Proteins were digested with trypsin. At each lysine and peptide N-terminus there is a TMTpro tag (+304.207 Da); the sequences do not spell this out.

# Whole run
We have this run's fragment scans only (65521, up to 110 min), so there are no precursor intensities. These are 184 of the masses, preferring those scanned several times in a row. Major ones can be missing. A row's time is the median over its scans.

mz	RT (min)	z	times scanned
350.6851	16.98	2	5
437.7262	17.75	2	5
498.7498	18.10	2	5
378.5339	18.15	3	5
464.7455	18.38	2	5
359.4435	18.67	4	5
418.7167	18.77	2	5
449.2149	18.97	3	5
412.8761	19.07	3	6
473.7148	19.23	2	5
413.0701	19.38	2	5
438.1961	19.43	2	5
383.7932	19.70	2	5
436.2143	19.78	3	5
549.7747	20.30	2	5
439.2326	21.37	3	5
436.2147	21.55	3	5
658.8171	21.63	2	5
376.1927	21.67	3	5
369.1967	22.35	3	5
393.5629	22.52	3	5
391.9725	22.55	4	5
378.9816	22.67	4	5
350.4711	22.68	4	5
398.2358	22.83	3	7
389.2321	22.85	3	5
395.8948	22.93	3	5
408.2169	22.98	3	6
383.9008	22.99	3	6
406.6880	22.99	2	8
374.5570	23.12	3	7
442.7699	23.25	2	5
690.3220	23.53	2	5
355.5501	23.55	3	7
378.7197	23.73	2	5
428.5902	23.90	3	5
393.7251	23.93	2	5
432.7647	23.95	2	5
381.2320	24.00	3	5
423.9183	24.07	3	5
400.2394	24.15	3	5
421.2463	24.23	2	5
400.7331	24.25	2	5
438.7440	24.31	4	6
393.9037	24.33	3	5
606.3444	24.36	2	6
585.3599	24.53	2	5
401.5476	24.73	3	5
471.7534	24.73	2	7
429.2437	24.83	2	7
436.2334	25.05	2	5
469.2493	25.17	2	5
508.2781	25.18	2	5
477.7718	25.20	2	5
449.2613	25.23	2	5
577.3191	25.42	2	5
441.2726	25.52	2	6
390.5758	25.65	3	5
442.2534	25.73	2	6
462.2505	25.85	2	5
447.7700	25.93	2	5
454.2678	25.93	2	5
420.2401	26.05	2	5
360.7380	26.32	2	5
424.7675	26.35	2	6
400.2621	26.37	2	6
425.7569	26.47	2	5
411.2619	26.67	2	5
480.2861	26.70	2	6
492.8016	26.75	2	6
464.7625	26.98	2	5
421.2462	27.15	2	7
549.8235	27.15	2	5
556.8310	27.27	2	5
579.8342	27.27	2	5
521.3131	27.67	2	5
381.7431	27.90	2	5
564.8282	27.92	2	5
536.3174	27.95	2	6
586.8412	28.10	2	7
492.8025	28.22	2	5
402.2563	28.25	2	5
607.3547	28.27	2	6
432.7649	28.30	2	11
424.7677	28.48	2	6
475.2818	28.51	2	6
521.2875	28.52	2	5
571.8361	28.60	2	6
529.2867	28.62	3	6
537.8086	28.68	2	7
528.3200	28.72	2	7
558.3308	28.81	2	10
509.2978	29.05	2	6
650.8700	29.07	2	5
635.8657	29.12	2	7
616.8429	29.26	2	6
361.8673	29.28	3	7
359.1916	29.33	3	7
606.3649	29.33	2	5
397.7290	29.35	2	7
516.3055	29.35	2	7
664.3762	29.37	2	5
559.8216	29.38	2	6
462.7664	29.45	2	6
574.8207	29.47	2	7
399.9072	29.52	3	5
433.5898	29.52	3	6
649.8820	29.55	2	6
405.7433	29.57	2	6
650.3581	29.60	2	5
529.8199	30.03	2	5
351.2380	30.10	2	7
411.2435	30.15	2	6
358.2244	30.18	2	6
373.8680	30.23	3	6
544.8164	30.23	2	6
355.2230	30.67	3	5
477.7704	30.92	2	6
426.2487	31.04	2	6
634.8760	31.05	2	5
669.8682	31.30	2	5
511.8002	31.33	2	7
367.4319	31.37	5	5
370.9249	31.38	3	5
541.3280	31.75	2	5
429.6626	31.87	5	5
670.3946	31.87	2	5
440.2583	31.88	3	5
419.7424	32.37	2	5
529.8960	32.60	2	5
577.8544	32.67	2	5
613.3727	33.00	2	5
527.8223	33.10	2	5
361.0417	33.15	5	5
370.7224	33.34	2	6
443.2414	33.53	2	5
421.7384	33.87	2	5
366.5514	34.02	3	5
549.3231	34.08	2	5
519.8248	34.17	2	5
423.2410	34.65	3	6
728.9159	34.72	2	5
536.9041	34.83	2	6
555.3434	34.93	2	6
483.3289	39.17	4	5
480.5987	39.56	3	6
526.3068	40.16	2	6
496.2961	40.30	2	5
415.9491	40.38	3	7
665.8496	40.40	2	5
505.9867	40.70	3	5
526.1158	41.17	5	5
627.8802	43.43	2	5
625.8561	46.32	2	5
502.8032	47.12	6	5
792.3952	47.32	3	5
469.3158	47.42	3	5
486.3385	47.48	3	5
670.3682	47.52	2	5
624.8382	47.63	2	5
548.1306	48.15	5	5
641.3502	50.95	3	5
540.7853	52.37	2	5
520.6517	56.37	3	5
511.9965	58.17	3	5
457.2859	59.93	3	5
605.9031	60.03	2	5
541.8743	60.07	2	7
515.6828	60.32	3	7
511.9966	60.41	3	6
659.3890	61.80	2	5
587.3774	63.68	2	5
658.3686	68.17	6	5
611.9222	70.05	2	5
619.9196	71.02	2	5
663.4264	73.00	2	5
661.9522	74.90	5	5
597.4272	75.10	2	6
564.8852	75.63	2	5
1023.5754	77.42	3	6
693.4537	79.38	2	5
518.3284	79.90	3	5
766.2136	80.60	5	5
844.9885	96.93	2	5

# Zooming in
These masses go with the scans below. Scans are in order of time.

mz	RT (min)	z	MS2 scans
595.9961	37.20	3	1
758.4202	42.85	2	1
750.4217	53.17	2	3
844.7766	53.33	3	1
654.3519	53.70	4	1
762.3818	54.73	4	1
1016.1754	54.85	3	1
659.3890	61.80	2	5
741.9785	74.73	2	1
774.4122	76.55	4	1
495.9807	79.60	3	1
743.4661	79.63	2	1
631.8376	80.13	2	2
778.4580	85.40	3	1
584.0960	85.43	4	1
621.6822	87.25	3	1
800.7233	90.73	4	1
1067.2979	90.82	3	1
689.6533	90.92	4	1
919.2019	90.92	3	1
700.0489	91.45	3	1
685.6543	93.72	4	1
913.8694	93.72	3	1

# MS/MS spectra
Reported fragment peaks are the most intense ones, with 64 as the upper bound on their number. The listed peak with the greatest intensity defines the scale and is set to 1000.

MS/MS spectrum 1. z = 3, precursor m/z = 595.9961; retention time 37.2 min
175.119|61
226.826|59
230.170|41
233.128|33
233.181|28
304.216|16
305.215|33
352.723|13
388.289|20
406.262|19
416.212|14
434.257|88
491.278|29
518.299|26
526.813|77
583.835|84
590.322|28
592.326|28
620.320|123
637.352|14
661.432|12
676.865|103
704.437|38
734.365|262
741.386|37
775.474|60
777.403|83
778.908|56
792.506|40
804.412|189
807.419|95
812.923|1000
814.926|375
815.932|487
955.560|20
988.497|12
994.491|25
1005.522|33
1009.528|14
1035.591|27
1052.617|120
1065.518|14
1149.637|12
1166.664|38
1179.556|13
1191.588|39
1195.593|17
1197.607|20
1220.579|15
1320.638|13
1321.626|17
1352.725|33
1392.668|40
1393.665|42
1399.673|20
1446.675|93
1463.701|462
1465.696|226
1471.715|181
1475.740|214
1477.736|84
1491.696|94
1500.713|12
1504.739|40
Suggested sequence: EGENPYANKR (99%)
Annotation: y1 175.12, y2 2+ 304.22, cleaved tag 305.22, y3-NH3 2+ 352.72, a1 406.26, b1 434.26, b2 491.28, y6-NH3 2+ 518.30, y6 2+ 526.81, y7 2+ 583.84, parent-NH3 3+ 590.32, a3 592.33, b3 620.32, y9 2+ 676.87, y3-NH3 704.44, b4 734.37, y4-NH3 775.47, y4 792.51, y5 955.56, b6 994.49, y6-NH3 1035.59, y6 1052.62, b7 1065.52, y7-NH3 1149.64, y7 1166.66, b8 1179.56, y9 1352.73

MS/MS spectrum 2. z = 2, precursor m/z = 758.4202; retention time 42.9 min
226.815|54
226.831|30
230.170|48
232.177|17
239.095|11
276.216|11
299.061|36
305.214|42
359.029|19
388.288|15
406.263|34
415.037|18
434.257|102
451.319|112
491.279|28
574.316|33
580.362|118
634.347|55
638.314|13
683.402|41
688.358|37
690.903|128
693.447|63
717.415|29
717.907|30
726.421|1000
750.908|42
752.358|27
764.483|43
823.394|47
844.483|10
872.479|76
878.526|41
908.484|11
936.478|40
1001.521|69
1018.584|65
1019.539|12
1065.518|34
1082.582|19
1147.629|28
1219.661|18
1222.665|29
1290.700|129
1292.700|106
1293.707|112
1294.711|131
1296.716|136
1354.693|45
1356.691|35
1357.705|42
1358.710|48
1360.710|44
Suggested sequence: EGM(ox)NAIEK (99%)
Annotation: cleaved tag 305.21, a1 406.26, b1 434.26, y1 451.32, b2 491.28, b3-CH4SO 574.32, y2 580.36, b3 638.31, b4-CH4SO 688.36, y3 693.45, parent-CH4SO 2+ 726.42, b4 752.36, y4 764.48, b5 823.39, b6-CH4SO 872.48, y5 878.53, a6 908.48, b6 936.48, b7-CH4SO 1001.52, y7-CH4SO 1018.58, b7 1065.52, y7 1082.58

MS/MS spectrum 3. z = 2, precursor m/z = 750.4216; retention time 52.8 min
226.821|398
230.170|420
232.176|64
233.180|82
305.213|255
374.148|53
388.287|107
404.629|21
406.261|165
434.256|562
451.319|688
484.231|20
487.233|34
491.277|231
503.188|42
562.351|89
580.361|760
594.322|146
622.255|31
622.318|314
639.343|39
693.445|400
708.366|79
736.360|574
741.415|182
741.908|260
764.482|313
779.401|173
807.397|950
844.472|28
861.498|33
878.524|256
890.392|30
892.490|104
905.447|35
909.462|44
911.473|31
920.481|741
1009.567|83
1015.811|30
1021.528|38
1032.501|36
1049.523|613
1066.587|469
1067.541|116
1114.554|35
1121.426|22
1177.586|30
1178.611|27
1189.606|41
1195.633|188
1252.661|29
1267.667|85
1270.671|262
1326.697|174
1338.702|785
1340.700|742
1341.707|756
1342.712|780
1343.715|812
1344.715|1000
Against scan 2, this peptide measures about 16.00 Da lighter. Shared peaks include that scan's b1, b2, y1, y2, y3, y4 and y5. Shifted by that mass: that scan's b3 to 622.32, b4 to 736.36, b5 to 807.40, b6 to 920.48, b7 to 1049.52.
Suggested sequence: EGMNAIEK (99%)
Annotation: cleaved tag 305.21, int GMNA 374.15, a1 406.26, b1 434.26, y1 451.32, b2 491.28, y2-H2O 562.35, y2 580.36, a3 594.32, b3 622.32, y3 693.45, a4 708.37, b4 736.36, parent-H2O 2+ 741.42, parent-NH3 2+ 741.91, y4 764.48, a5 779.40, b5 807.40, y5-NH3 861.50, y5 878.52, a6 892.49, b6 920.48, y6 1009.57, a7 1021.53, b7-NH3 1032.50, b7 1049.52, y7 1066.59

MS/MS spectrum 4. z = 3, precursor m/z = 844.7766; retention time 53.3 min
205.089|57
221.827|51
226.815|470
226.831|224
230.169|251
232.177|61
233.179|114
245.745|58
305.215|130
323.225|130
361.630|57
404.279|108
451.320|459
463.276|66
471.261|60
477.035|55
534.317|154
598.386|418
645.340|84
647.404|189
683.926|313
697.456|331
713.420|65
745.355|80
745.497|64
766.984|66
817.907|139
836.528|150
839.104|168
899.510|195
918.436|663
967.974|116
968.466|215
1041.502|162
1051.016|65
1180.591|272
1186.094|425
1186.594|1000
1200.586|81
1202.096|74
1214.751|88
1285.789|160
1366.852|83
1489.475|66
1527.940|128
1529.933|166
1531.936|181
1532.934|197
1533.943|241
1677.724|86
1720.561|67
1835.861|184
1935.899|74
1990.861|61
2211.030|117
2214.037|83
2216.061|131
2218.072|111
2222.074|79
Suggested sequence: GTAIGNRGEENTESDVFK (90%)
Annotation: cleaved tag 305.22, y1 451.32, b2 463.28, b3 534.32, y2 598.39, b10 2+ 645.34, b4 647.40, y3 697.46, parent-NH3 3+ 839.10, y5 899.51, b15 2+ 918.44, b16 2+ 967.97, b17 2+ 1041.50, b15 1835.86

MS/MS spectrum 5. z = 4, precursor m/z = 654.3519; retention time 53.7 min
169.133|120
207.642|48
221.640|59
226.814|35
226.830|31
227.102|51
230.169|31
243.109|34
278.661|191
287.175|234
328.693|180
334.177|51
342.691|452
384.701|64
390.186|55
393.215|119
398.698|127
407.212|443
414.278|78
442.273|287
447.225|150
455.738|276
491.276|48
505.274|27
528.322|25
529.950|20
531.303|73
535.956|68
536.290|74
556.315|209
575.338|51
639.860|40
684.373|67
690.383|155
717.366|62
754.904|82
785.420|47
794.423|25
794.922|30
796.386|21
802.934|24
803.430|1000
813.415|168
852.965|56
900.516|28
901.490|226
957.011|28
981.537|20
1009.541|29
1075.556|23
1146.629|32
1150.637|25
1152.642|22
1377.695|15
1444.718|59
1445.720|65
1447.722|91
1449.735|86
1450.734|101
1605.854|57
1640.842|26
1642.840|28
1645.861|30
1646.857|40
Suggested sequence: HNQEPVPETEKGEWLGR (99%)
Annotation: b1 2+ 221.64, int EP 227.10, int NQ 243.11, b2 2+ 278.66, b3-NH3 2+ 334.18, b3 2+ 342.69, b4-NH3 2+ 398.70, b4 2+ 407.21, a1 414.28, b1 442.27, b5-NH3 2+ 447.23, b5 2+ 455.74, b6 2+ 505.27, a2 528.32, y4 531.30, y11 3+ 535.96, y11 3+ iso1 536.29, b2 556.32, y7 2+ 575.34, y8 2+ 639.86, b3 684.37, y9 2+ 690.38, y6 717.37, y10 2+ 754.90, a4 785.42, y11-H2O 2+ 794.42, y11-NH3 2+ 794.92, b4-NH3 796.39, y11 2+ 803.43, b4 813.42, y12 2+ 852.97, y13 2+ 901.49, y14-H2O 2+ 957.01, a6 981.54, b6 1009.54, b10-H2O 1447.72, y11 1605.85

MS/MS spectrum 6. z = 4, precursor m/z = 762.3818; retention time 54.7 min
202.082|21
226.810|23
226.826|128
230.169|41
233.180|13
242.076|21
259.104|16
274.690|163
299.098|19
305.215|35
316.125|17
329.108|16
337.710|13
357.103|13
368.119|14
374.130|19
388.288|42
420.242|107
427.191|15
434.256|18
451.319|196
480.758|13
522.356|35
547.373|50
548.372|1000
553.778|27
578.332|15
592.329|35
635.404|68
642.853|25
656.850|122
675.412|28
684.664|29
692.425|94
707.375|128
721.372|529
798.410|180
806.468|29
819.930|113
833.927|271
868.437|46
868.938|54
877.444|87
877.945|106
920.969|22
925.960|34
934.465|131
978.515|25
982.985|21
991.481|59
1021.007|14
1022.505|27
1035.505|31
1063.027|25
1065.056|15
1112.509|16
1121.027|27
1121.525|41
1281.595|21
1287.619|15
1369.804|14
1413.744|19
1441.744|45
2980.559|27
Suggested sequence: DVRPPAGWEEPGASNNSGDNGSPK (99%)
Annotation: int SN 202.08, int NSG 259.10, y2 2+ 274.69, cleaved tag 305.22, int SNN 316.13, y4-H2O 2+ 337.71, int NSGD 374.13, b1 420.24, int PGASN 427.19, y1 451.32, y7-H2O 2+ 480.76, y2 548.37, b8 2+ 592.33, y3 635.40, b9 2+ 656.85, b3 675.41, y4 692.43, b10 2+ 721.37, b12 2+ 798.41, y5 806.47, b13 2+ 833.93, b14-H2O 2+ 868.44, b14-NH3 2+ 868.94, b14 2+ 877.44, b14 2+ iso1 877.95, b15-NH3 2+ 925.96, b15 2+ 934.47, y7 978.52, b16 2+ 991.48, b19-NH3 2+ 1112.51, b19 2+ 1121.03, b19 2+ iso1 1121.53, a10 1413.74, b10 1441.74

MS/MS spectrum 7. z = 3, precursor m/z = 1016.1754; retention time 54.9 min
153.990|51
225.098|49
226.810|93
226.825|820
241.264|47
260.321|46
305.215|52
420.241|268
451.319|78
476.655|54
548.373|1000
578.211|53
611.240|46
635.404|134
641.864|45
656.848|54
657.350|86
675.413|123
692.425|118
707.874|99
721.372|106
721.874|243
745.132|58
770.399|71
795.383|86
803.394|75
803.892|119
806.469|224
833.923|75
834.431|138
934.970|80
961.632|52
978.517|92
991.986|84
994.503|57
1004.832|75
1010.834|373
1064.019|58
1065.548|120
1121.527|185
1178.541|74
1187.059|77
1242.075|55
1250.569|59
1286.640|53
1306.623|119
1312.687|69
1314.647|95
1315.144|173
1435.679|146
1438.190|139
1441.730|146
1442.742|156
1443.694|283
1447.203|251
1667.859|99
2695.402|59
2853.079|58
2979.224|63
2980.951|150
The same neutral mass as scan 6, at another charge and at about the same time. Recurring here: that scan's b10 2+, b13 2+, y1, y2, y3, y4, y5 and y7.
Suggested sequence: DVRPPAGWEEPGASNNSGDNGSPK (99%)
Annotation: cleaved tag 305.22, b1 420.24, y1 451.32, y2 548.37, y3 635.40, b9 2+ 656.85, b9 2+ iso1 657.35, b3 675.41, y4 692.43, b10 2+ 721.37, y14 2+ 803.39, y14 2+ iso1 803.89, y5 806.47, b13 2+ 833.92, b13 2+ iso1 834.43, y7 978.52, y8 1065.55, b9 1312.69, b10 1441.73, b10 iso1 1442.74

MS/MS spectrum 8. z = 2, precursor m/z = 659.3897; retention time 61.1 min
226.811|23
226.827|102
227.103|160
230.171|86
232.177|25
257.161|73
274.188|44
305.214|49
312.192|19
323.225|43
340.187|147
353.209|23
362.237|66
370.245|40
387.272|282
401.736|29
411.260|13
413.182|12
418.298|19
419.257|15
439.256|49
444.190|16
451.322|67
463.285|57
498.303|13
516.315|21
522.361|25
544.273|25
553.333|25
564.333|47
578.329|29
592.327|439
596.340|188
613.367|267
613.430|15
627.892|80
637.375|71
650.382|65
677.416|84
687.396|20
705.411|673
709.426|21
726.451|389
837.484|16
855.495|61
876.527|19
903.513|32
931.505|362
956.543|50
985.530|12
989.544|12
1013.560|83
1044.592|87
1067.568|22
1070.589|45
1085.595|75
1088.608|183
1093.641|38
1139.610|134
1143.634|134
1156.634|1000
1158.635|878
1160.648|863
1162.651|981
Suggested sequence: GTEIPEIVR (99%)
Annotation: y2-NH3 257.16, y2 274.19, cleaved tag 305.21, int EIP 340.19, b1 362.24, y3-NH3 370.25, y3 387.27, int PEIV 439.26, b2 463.29, y4-H2O 498.30, y4 516.32, a3 564.33, b3 592.33, y5-NH3 596.34, y5 613.37, parent-H2O 2+ 650.38, a4 677.42, b4-H2O 687.40, b4 705.41, y6-NH3 709.43, y6 726.45, y7-H2O 837.48, y7 855.50, a6 903.51, b6 931.51, y8 956.54, b7 1044.59

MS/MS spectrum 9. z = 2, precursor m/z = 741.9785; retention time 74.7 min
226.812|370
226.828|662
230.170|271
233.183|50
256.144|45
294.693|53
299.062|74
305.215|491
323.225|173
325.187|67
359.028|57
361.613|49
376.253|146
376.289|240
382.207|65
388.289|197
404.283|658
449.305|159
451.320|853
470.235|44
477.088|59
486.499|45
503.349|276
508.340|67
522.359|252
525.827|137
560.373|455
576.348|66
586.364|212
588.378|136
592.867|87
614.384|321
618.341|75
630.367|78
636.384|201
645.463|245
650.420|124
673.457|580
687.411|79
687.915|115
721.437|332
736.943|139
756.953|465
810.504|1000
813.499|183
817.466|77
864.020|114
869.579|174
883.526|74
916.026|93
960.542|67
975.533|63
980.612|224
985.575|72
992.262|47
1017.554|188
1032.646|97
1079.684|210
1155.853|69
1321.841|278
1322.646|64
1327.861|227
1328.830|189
Suggested sequence: VVGLPVYK (99%)
Annotation: cleaved tag 305.22, a1 376.29, b1 404.28, y1 451.32, b2 503.35, b3 560.37, y2 614.38, a4 645.46, b4 673.46, y4 810.50, b6 869.58, y6 980.61, b7 1032.65, y7 1079.68

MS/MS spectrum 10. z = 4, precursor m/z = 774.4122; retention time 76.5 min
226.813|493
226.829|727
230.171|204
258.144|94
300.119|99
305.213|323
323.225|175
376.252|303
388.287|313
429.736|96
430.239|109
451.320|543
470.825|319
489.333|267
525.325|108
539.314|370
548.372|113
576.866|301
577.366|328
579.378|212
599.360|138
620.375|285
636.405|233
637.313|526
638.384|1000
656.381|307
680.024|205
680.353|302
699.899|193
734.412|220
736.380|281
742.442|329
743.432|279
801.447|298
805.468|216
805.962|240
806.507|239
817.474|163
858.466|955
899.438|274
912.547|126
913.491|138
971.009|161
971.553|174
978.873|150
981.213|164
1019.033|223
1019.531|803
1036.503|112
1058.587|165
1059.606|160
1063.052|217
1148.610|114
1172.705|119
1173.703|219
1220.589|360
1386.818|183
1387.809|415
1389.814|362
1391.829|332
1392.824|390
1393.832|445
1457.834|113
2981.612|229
Suggested sequence: FSVYGLSPDATKPSHYVPAYMR (99%)
Annotation: int GLS 258.14, int SPD 300.12, cleaved tag 305.21, b2 539.31, b3-H2O 620.38, y5 637.31, b3 638.38, y6 736.38, b4 801.45, int PDATK 817.47, b5 858.47, y7 899.44, b6 971.55, y15 2+ 1019.03, y8 1036.50, b7 1058.59, y10 1220.59
Further peaks fit a co-eluting peptide: ALFAVYQK (2+, m/z 774.47): y1 451.32, b2 489.33, y2 579.38, b3 636.41, y3 742.44, b5 806.51, y5 912.55, y7 1172.71

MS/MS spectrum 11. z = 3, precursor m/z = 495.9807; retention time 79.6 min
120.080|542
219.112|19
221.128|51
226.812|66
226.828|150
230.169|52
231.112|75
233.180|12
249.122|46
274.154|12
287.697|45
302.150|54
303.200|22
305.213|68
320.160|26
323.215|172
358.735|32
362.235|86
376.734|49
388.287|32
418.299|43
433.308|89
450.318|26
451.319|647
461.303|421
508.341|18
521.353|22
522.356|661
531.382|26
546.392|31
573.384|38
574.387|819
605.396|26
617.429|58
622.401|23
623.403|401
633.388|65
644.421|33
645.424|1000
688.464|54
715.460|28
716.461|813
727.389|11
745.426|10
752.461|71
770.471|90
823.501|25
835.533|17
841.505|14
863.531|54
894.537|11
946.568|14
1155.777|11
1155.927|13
Suggested sequence: GVLAAFTAK (99%)
Annotation: immonium F 120.08, int AF 219.11, int FT-CO 221.13, int FT-H2O 231.11, int FT 249.12, int AFT-H2O 302.15, y3-H2O 2+ 303.20, cleaved tag 305.21, int AFT 320.16, b1 362.24, y4-H2O 2+ 376.73, a2 433.31, y1 451.32, b2 461.30, y2 522.36, a3 546.39, b3 574.39, y3-H2O 605.40, a4 617.43, y3 623.40, b4 645.42, a5 688.46, b5 716.46, y4-H2O 752.46, y4 770.47, y5-H2O 823.50, a6 835.53, y5 841.51, b6 863.53, y6-H2O 894.54, b7-H2O 946.57

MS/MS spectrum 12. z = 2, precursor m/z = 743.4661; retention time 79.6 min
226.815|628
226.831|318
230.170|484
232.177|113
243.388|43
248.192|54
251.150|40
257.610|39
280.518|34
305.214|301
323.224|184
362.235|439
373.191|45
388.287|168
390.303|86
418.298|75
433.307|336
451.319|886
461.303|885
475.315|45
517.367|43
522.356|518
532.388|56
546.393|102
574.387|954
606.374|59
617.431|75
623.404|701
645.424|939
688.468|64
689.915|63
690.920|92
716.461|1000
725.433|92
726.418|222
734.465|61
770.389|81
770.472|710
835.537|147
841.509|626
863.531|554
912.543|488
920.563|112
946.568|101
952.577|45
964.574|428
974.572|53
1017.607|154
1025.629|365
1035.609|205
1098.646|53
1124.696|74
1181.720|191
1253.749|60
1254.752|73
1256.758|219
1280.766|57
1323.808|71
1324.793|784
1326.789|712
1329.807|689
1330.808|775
The same neutral mass as scan 11, at another charge and at about the same time. Shared peaks include scan 11's b4, b5, b6, y1, y2, y3, y4 and y5.
Suggested sequence: GVLAAFTAK (99%)
Annotation: cleaved tag 305.21, b1 362.24, a2 433.31, y1 451.32, b2 461.30, y2 522.36, a3 546.39, b3 574.39, y3-NH3 606.37, a4 617.43, y3 623.40, b4 645.42, a5 688.47, b5 716.46, parent-H2O 2+ 734.47, y4 770.47, a6 835.54, y5 841.51, b6 863.53, y6 912.54, b7-H2O 946.57, b7 964.57, b8-H2O 1017.61, y7 1025.63, b8 1035.61, y8 1124.70

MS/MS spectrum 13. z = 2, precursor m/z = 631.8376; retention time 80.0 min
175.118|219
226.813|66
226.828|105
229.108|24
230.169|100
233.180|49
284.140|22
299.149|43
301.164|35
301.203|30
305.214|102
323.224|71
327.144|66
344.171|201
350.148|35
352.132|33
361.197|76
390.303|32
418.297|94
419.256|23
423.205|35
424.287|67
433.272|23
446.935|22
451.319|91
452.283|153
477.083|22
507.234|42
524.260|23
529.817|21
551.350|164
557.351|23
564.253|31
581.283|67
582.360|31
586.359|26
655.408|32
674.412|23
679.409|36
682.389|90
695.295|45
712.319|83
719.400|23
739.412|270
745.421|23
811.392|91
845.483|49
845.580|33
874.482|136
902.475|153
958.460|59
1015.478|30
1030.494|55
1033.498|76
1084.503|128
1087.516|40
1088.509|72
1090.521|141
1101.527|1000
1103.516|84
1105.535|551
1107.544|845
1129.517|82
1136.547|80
Suggested sequence: FVMGYWR (99%)
Annotation: y1 175.12, cleaved tag 305.21, y2-NH3 344.17, int MGY 352.13, y2 361.20, a1 424.29, b1 452.28, y3-NH3 507.23, y3 524.26, b2 551.35, y4-NH3 564.25, y4 581.28, b3 682.39, y5-NH3 695.30, y5 712.32, b4 739.41, y6 811.39, a5 874.48, b5 902.48

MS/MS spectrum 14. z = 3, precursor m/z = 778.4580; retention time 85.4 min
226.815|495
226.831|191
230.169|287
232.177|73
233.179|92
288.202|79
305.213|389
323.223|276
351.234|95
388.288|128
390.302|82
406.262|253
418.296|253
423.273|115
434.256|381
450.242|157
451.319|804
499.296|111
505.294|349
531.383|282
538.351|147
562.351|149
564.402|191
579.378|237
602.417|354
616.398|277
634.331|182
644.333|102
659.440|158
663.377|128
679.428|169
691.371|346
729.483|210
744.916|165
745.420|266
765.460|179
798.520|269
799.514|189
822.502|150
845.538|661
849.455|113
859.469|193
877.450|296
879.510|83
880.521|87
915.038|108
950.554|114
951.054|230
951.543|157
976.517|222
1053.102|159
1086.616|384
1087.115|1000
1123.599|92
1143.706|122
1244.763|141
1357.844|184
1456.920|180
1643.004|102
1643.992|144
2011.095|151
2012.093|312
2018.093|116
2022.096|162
Suggested sequence: EAWWVLTAARPPISK (99%)
Annotation: cleaved tag 305.21, a1 406.26, y5 2+ 423.27, b1 434.26, y1 451.32, b2 505.29, y2 538.35, a3 663.38, y10 2+ 679.43, b3 691.37, b10 2+ 744.92, b10 2+ iso1 745.42, y5 845.54, a4 849.46, b4 877.45, y13 2+ 915.04, y14 2+ 950.55, y14 2+ iso1 951.05, b5 976.52, y8 1143.71, y9 1244.76, y10 1357.84, y11 1456.92, y12 1643.00

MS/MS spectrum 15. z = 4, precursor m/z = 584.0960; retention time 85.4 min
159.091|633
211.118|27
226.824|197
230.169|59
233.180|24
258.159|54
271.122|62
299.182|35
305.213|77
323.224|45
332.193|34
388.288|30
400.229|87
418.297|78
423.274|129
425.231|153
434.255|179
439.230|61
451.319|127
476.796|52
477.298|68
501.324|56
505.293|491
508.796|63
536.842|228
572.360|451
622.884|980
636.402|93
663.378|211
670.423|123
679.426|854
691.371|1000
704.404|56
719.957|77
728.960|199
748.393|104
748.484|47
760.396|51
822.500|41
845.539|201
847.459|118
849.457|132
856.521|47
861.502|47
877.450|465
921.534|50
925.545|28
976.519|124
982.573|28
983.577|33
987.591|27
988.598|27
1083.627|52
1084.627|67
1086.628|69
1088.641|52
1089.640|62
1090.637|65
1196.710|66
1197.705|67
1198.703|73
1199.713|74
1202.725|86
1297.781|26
Same neutral mass as scan 14, at another charge and at about the same time. Recurring here: scan 14's b2, b3, b4, b5, y1, y5, y5 2+ and y10 2+.
Suggested sequence: EAWWVLTAARPPISK (99%)
Annotation: immonium W 159.09, int AAR 299.18, cleaved tag 305.21, int TAAR 400.23, y5 2+ 423.27, b1 434.26, y1 451.32, a2 477.30, y6 2+ 501.32, b2 505.29, y7 2+ 536.84, y8 2+ 572.36, y9 2+ 622.88, a3 663.38, y10-H2O 2+ 670.42, y10 2+ 679.43, b3 691.37, y11-H2O 2+ 719.96, y11 2+ 728.96, y4 748.48, y5 845.54, a4 849.46, b4 877.45, b5 976.52

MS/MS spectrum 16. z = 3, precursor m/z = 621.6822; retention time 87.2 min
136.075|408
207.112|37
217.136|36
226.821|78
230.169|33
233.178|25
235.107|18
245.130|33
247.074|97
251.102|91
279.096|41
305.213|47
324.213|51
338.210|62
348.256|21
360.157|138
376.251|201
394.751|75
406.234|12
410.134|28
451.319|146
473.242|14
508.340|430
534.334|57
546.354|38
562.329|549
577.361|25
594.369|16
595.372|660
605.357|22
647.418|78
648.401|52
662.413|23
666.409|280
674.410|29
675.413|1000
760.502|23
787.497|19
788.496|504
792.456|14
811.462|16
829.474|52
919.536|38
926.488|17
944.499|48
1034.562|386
Suggested sequence: AWILMDYASGK (99%)
Annotation: immonium Y 136.08, int YA-CO 207.11, int LM-CO 217.14, int YA 235.11, int LM 245.13, int MD 247.07, int DY-CO 251.10, int DY 279.10, cleaved tag 305.21, a1 348.26, int LMD 360.16, b1 376.25, y5-H2O 2+ 406.23, int MDY 410.13, y1 451.32, int ILMD 473.24, y2 508.34, a2 534.33, b2 562.33, y3-H2O 577.36, y3 595.37, a3 647.42, y4-H2O 648.40, y4 666.41, b3 675.41, a4 760.50, b4 788.50, y5-H2O 811.46, y5 829.47, b5 919.54, y6-H2O 926.49, y6 944.50, b6 1034.56

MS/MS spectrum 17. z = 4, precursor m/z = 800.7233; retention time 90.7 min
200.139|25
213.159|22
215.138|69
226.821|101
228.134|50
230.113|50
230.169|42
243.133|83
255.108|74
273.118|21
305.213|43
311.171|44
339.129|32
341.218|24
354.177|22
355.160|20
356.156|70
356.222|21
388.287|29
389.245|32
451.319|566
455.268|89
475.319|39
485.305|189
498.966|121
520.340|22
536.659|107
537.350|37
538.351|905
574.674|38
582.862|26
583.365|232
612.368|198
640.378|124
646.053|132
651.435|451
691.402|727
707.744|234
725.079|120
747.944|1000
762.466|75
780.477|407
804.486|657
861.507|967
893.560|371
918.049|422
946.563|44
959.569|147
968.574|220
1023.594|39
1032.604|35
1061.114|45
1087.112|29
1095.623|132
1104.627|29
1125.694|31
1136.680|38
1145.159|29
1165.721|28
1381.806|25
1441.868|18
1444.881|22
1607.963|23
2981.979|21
Suggested sequence: TKMPVSELLNLTQGSVIELSK (99%)
Annotation: int LN-CO 200.14, int VI 213.16, int LT 215.14, int LN 228.13, int TQ 230.11, int EL 243.13, int QGS-H2O 255.11, int QGS 273.12, cleaved tag 305.21, int LLN 341.22, y1 451.32, b3 2+ 485.31, y2-H2O 520.34, y2 538.35, b5 2+ 583.37, y3 651.44, b7 2+ 691.40, b8 2+ 747.94, y4-H2O 762.47, y4 780.48, b9 2+ 804.49, b10 2+ 861.51, y5 893.56, b11 2+ 918.05, b12-H2O 2+ 959.57, b12 2+ 968.57, b13-H2O 2+ 1023.59, b13 2+ 1032.60, b14 2+ 1061.11, b15-H2O 2+ 1095.62, b15 2+ 1104.63, y8 1136.68, b16-H2O 2+ 1145.16, b5 1165.72, b7 1381.81, b9 1607.96

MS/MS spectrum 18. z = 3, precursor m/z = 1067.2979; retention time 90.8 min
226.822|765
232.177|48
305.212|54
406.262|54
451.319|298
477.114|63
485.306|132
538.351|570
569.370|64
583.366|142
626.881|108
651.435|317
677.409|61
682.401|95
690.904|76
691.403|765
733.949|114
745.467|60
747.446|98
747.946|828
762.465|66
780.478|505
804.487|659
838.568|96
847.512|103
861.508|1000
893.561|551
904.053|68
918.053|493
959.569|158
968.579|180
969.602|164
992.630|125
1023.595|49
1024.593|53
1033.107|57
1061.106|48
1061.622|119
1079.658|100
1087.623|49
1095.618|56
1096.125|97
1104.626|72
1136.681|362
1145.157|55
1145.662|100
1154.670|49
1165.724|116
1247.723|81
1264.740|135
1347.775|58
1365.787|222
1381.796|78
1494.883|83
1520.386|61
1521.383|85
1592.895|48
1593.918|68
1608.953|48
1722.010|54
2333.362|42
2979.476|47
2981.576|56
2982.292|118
Same neutral mass as scan 17, in a different charge state and at about the same time. The peaks in common include scan 17's b14 2+, b15 2+, y1, y2, y3, y4, y5 and y8.
Suggested sequence: TKMPVSELLNLTQGSVIELSK (99%)
Annotation: cleaved tag 305.21, b1 406.26, y1 451.32, b3 2+ 485.31, y2 538.35, b5 2+ 583.37, b6 2+ 626.88, y3 651.44, b7-H2O 2+ 682.40, b7 2+ 691.40, b8 2+ 747.95, y4-H2O 762.47, y4 780.48, b9 2+ 804.49, b2 838.57, b10 2+ 861.51, y5 893.56, b11 2+ 918.05, b12-H2O 2+ 959.57, b12 2+ 968.58, b3 969.60, y6 992.63, b13-H2O 2+ 1023.60, b14 2+ 1061.11, parent-NH3 3+ 1061.62, y7 1079.66, b15-H2O 2+ 1095.62, b15-NH3 2+ 1096.13, b15 2+ 1104.63, y8 1136.68, b16-H2O 2+ 1145.16, b16-H2O 2+ iso1 1145.66, b5 1165.72, y9-NH3 1247.72, y9 1264.74, y10-H2O 1347.78, y10 1365.79, b7 1381.80, b8 1494.88, b10 1722.01

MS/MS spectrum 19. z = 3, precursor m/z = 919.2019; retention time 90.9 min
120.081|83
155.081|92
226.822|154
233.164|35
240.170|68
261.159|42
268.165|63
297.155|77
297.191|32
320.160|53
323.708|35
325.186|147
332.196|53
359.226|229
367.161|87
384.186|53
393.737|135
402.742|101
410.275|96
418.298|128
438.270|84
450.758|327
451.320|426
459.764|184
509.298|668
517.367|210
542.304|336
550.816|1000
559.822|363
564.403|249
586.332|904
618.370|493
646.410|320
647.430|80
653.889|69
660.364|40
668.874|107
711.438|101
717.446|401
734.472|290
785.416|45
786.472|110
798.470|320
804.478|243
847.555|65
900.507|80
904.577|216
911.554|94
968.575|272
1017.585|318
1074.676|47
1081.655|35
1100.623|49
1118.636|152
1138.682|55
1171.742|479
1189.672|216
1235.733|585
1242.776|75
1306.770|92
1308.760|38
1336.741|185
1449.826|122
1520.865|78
Suggested sequence: LVEASNVTAFLAPGIGISM(ox)IK (99%)
Annotation: immonium F 120.08, int PG 155.08, int FL-CO 233.16, int FL 261.16, int PGI 268.17, int TAF 320.16, int PGIG 325.19, int AFL 332.20, b1 418.30, int PGIGI 438.27, y1 451.32, b2 517.37, y2 564.40, y9 2+ 618.37, b3 646.41, y10 2+ 653.89, y3 711.44, b4 717.45, y4-CH4SO 734.47, b5-H2O 786.47, y4 798.47, b5 804.48, y5-CH4SO 847.56, b6-H2O 900.51, y6-CH4SO 904.58, y5 911.55, y6 968.58, b7 1017.59, y8-CH4SO 1074.68, y7 1081.66, b8-H2O 1100.62, b8 1118.64, y8 1138.68, y9-CH4SO 1171.74, b9 1189.67, y9 1235.73, y10-CH4SO 1242.78, y10 1306.77, b10 1336.74, b11 1449.83, b12 1520.87

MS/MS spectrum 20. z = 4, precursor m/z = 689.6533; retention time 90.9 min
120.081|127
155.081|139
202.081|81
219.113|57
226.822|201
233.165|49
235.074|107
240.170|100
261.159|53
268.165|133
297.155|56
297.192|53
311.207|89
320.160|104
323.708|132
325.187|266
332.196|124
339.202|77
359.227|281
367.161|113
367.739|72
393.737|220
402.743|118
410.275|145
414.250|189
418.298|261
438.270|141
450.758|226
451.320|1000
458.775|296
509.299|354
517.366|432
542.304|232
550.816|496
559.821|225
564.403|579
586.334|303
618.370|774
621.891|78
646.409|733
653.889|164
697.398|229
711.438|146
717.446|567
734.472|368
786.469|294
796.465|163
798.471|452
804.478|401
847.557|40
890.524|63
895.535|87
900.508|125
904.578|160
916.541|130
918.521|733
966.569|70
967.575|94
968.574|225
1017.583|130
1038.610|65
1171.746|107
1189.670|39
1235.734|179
Same neutral mass as scan 19, at another charge and at about the same time. Shared peaks include scan 19's y1, y2, y3, y4, y6, y9, y9 2+ and y10 2+.
Suggested sequence: LVEASNVTAFLAPGIGISM(ox)IK (99%)
Annotation: immonium F 120.08, int PG 155.08, int SN 202.08, int AF 219.11, int FL-CO 233.17, int SM(ox) 235.07, int FL 261.16, int PGI 268.17, int TAF 320.16, int PGIG 325.19, int AFL 332.20, int LAPG 339.20, b1 418.30, int PGIGI 438.27, y1 451.32, b2 517.37, y2 564.40, y9 2+ 618.37, y10-CH4SO 2+ 621.89, b3 646.41, y10 2+ 653.89, y3 711.44, b4 717.45, y4-CH4SO 734.47, b5-H2O 786.47, y4 798.47, b5 804.48, y5-CH4SO 847.56, a6 890.52, b6-H2O 900.51, y6-CH4SO 904.58, b6 918.52, y6 968.57, b7 1017.58, b9 1189.67, y9 1235.73
Further peaks fit a co-eluting peptide: ALTPSAALAAVVGASPLPR (3+, m/z 689.41): y7 697.40, y8 796.47, y9 895.54, b7 916.54, y10 966.57

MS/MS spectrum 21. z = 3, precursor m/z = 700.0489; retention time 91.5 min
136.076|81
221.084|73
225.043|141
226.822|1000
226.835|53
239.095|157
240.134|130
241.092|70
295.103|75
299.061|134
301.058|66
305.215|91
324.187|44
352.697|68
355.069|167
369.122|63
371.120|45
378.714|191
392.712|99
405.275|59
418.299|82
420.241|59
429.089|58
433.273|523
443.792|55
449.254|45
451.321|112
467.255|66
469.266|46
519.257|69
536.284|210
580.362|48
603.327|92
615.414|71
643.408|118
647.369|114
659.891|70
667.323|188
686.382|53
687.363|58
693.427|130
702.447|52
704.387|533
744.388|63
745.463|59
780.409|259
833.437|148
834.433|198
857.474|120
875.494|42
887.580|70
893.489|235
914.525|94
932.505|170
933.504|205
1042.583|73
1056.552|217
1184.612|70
Suggested sequence: DLNGPLQYLLMPTYR (99%)
Annotation: immonium Y 136.08, cleaved tag 305.22, b1 420.24, y4-NH3 519.26, y4 536.28, b3 647.37, y5 667.32, b4-H2O 686.38, b4-NH3 687.36, b4 704.39, y6 780.41, y7 893.49, b6 914.53, b7 1042.58, y8 1056.55, y9 1184.61

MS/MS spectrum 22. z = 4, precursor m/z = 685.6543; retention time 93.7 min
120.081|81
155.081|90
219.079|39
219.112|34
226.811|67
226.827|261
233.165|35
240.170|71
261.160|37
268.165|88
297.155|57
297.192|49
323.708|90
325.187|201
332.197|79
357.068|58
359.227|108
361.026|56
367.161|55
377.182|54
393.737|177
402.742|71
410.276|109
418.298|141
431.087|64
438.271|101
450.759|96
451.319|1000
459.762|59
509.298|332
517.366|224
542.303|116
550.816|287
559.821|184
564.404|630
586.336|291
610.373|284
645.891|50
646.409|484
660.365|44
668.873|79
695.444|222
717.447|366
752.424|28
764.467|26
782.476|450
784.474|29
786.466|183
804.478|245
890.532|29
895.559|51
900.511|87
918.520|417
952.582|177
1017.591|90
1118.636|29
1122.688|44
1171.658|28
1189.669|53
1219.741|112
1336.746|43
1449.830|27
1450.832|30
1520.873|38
Relative to scan 19, this peptide measures about 16.00 Da lighter. Recurring here: scan 19's b7, b8, b9, b10, b11, b12, y1 and y2. Moved by the same mass: scan 19's y3 to 695.44, y4 to 782.48, y5 to 895.56, y6 to 952.58, y8 to 1122.69.
Suggested sequence: LVEASNVTAFLAPGIGISMIK (99%)
Annotation: immonium F 120.08, int PG 155.08, int SM 219.08, int AF 219.11, int FL-CO 233.17, int FL 261.16, int PGI 268.17, int PGIG 325.19, int AFL 332.20, b1 418.30, int PGIGI 438.27, y1 451.32, b2 517.37, y2 564.40, y9 2+ 610.37, y10 2+ 645.89, b3 646.41, y3 695.44, b4 717.45, y4-H2O 764.47, y4 782.48, b5-H2O 786.47, b5 804.48, a6 890.53, y5 895.56, b6-H2O 900.51, b6 918.52, y6 952.58, b7 1017.59, b8 1118.64, y8 1122.69, b9-H2O 1171.66, b9 1189.67, y9 1219.74, b10 1336.75, b11 1449.83, b11 iso1 1450.83, b12 1520.87

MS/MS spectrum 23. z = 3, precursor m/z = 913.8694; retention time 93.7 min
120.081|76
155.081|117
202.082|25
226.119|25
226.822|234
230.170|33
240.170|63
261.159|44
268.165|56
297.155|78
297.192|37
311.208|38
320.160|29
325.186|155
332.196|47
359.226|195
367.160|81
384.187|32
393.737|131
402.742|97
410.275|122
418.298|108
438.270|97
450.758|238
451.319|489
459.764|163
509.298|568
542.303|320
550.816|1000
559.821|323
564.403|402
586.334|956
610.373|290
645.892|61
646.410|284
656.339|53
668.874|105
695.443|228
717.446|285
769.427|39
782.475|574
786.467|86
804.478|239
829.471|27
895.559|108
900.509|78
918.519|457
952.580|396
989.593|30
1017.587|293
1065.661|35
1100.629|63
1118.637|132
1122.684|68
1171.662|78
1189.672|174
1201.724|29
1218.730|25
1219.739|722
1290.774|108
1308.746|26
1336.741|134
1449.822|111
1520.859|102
The same neutral mass as scan 22, in a different charge state and at about the same time. The peaks in common include scan 22's y3, y4, y5, y6, y8, y9, y9 2+ and y10 2+.
Suggested sequence: LVEASNVTAFLAPGIGISMIK (99%)
Annotation: immonium F 120.08, int PG 155.08, int SN 202.08, int APG 226.12, int FL 261.16, int PGI 268.17, int TAF 320.16, int PGIG 325.19, int AFL 332.20, b1 418.30, int PGIGI 438.27, y1 451.32, y2 564.40, y9 2+ 610.37, y10 2+ 645.89, b3 646.41, y3 695.44, b4 717.45, y4 782.48, b5-H2O 786.47, b5 804.48, y5 895.56, b6-H2O 900.51, b6 918.52, y6 952.58, a7 989.59, b7 1017.59, y7 1065.66, b8-H2O 1100.63, b8 1118.64, y8 1122.68, b9-H2O 1171.66, b9 1189.67, y9-H2O 1201.72, y9 1219.74, y10 1290.77, a10 1308.75, b10 1336.74, b11 1449.82, b12 1520.86

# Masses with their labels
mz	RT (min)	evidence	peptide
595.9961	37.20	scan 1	EGENPYANKR
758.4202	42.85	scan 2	EGM(ox)NAIEK
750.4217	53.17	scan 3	EGMNAIEK
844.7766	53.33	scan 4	GTAIGNRGEENTESDVFK
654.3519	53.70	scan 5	HNQEPVPETEKGEWLGR
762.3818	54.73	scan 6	DVRPPAGWEEPGASNNSGDNGSPK
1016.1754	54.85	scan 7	DVRPPAGWEEPGASNNSGDNGSPK
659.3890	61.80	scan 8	GTEIPEIVR
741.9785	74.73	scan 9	VVGLPVYK
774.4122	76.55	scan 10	FSVYGLSPDATKPSHYVPAYMR
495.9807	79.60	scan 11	GVLAAFTAK
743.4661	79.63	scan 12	GVLAAFTAK
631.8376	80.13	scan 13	FVMGYWR
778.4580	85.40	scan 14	EAWWVLTAARPPISK
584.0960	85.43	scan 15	EAWWVLTAARPPISK
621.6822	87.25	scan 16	AWILMDYASGK
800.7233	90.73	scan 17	TKMPVSELLNLTQGSVIELSK
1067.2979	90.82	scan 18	TKMPVSELLNLTQGSVIELSK
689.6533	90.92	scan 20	LVEASNVTAFLAPGIGISM(ox)IK
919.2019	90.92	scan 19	LVEASNVTAFLAPGIGISM(ox)IK
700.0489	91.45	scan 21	DLNGPLQYLLMPTYR
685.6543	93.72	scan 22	LVEASNVTAFLAPGIGISMIK
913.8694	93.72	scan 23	LVEASNVTAFLAPGIGISMIK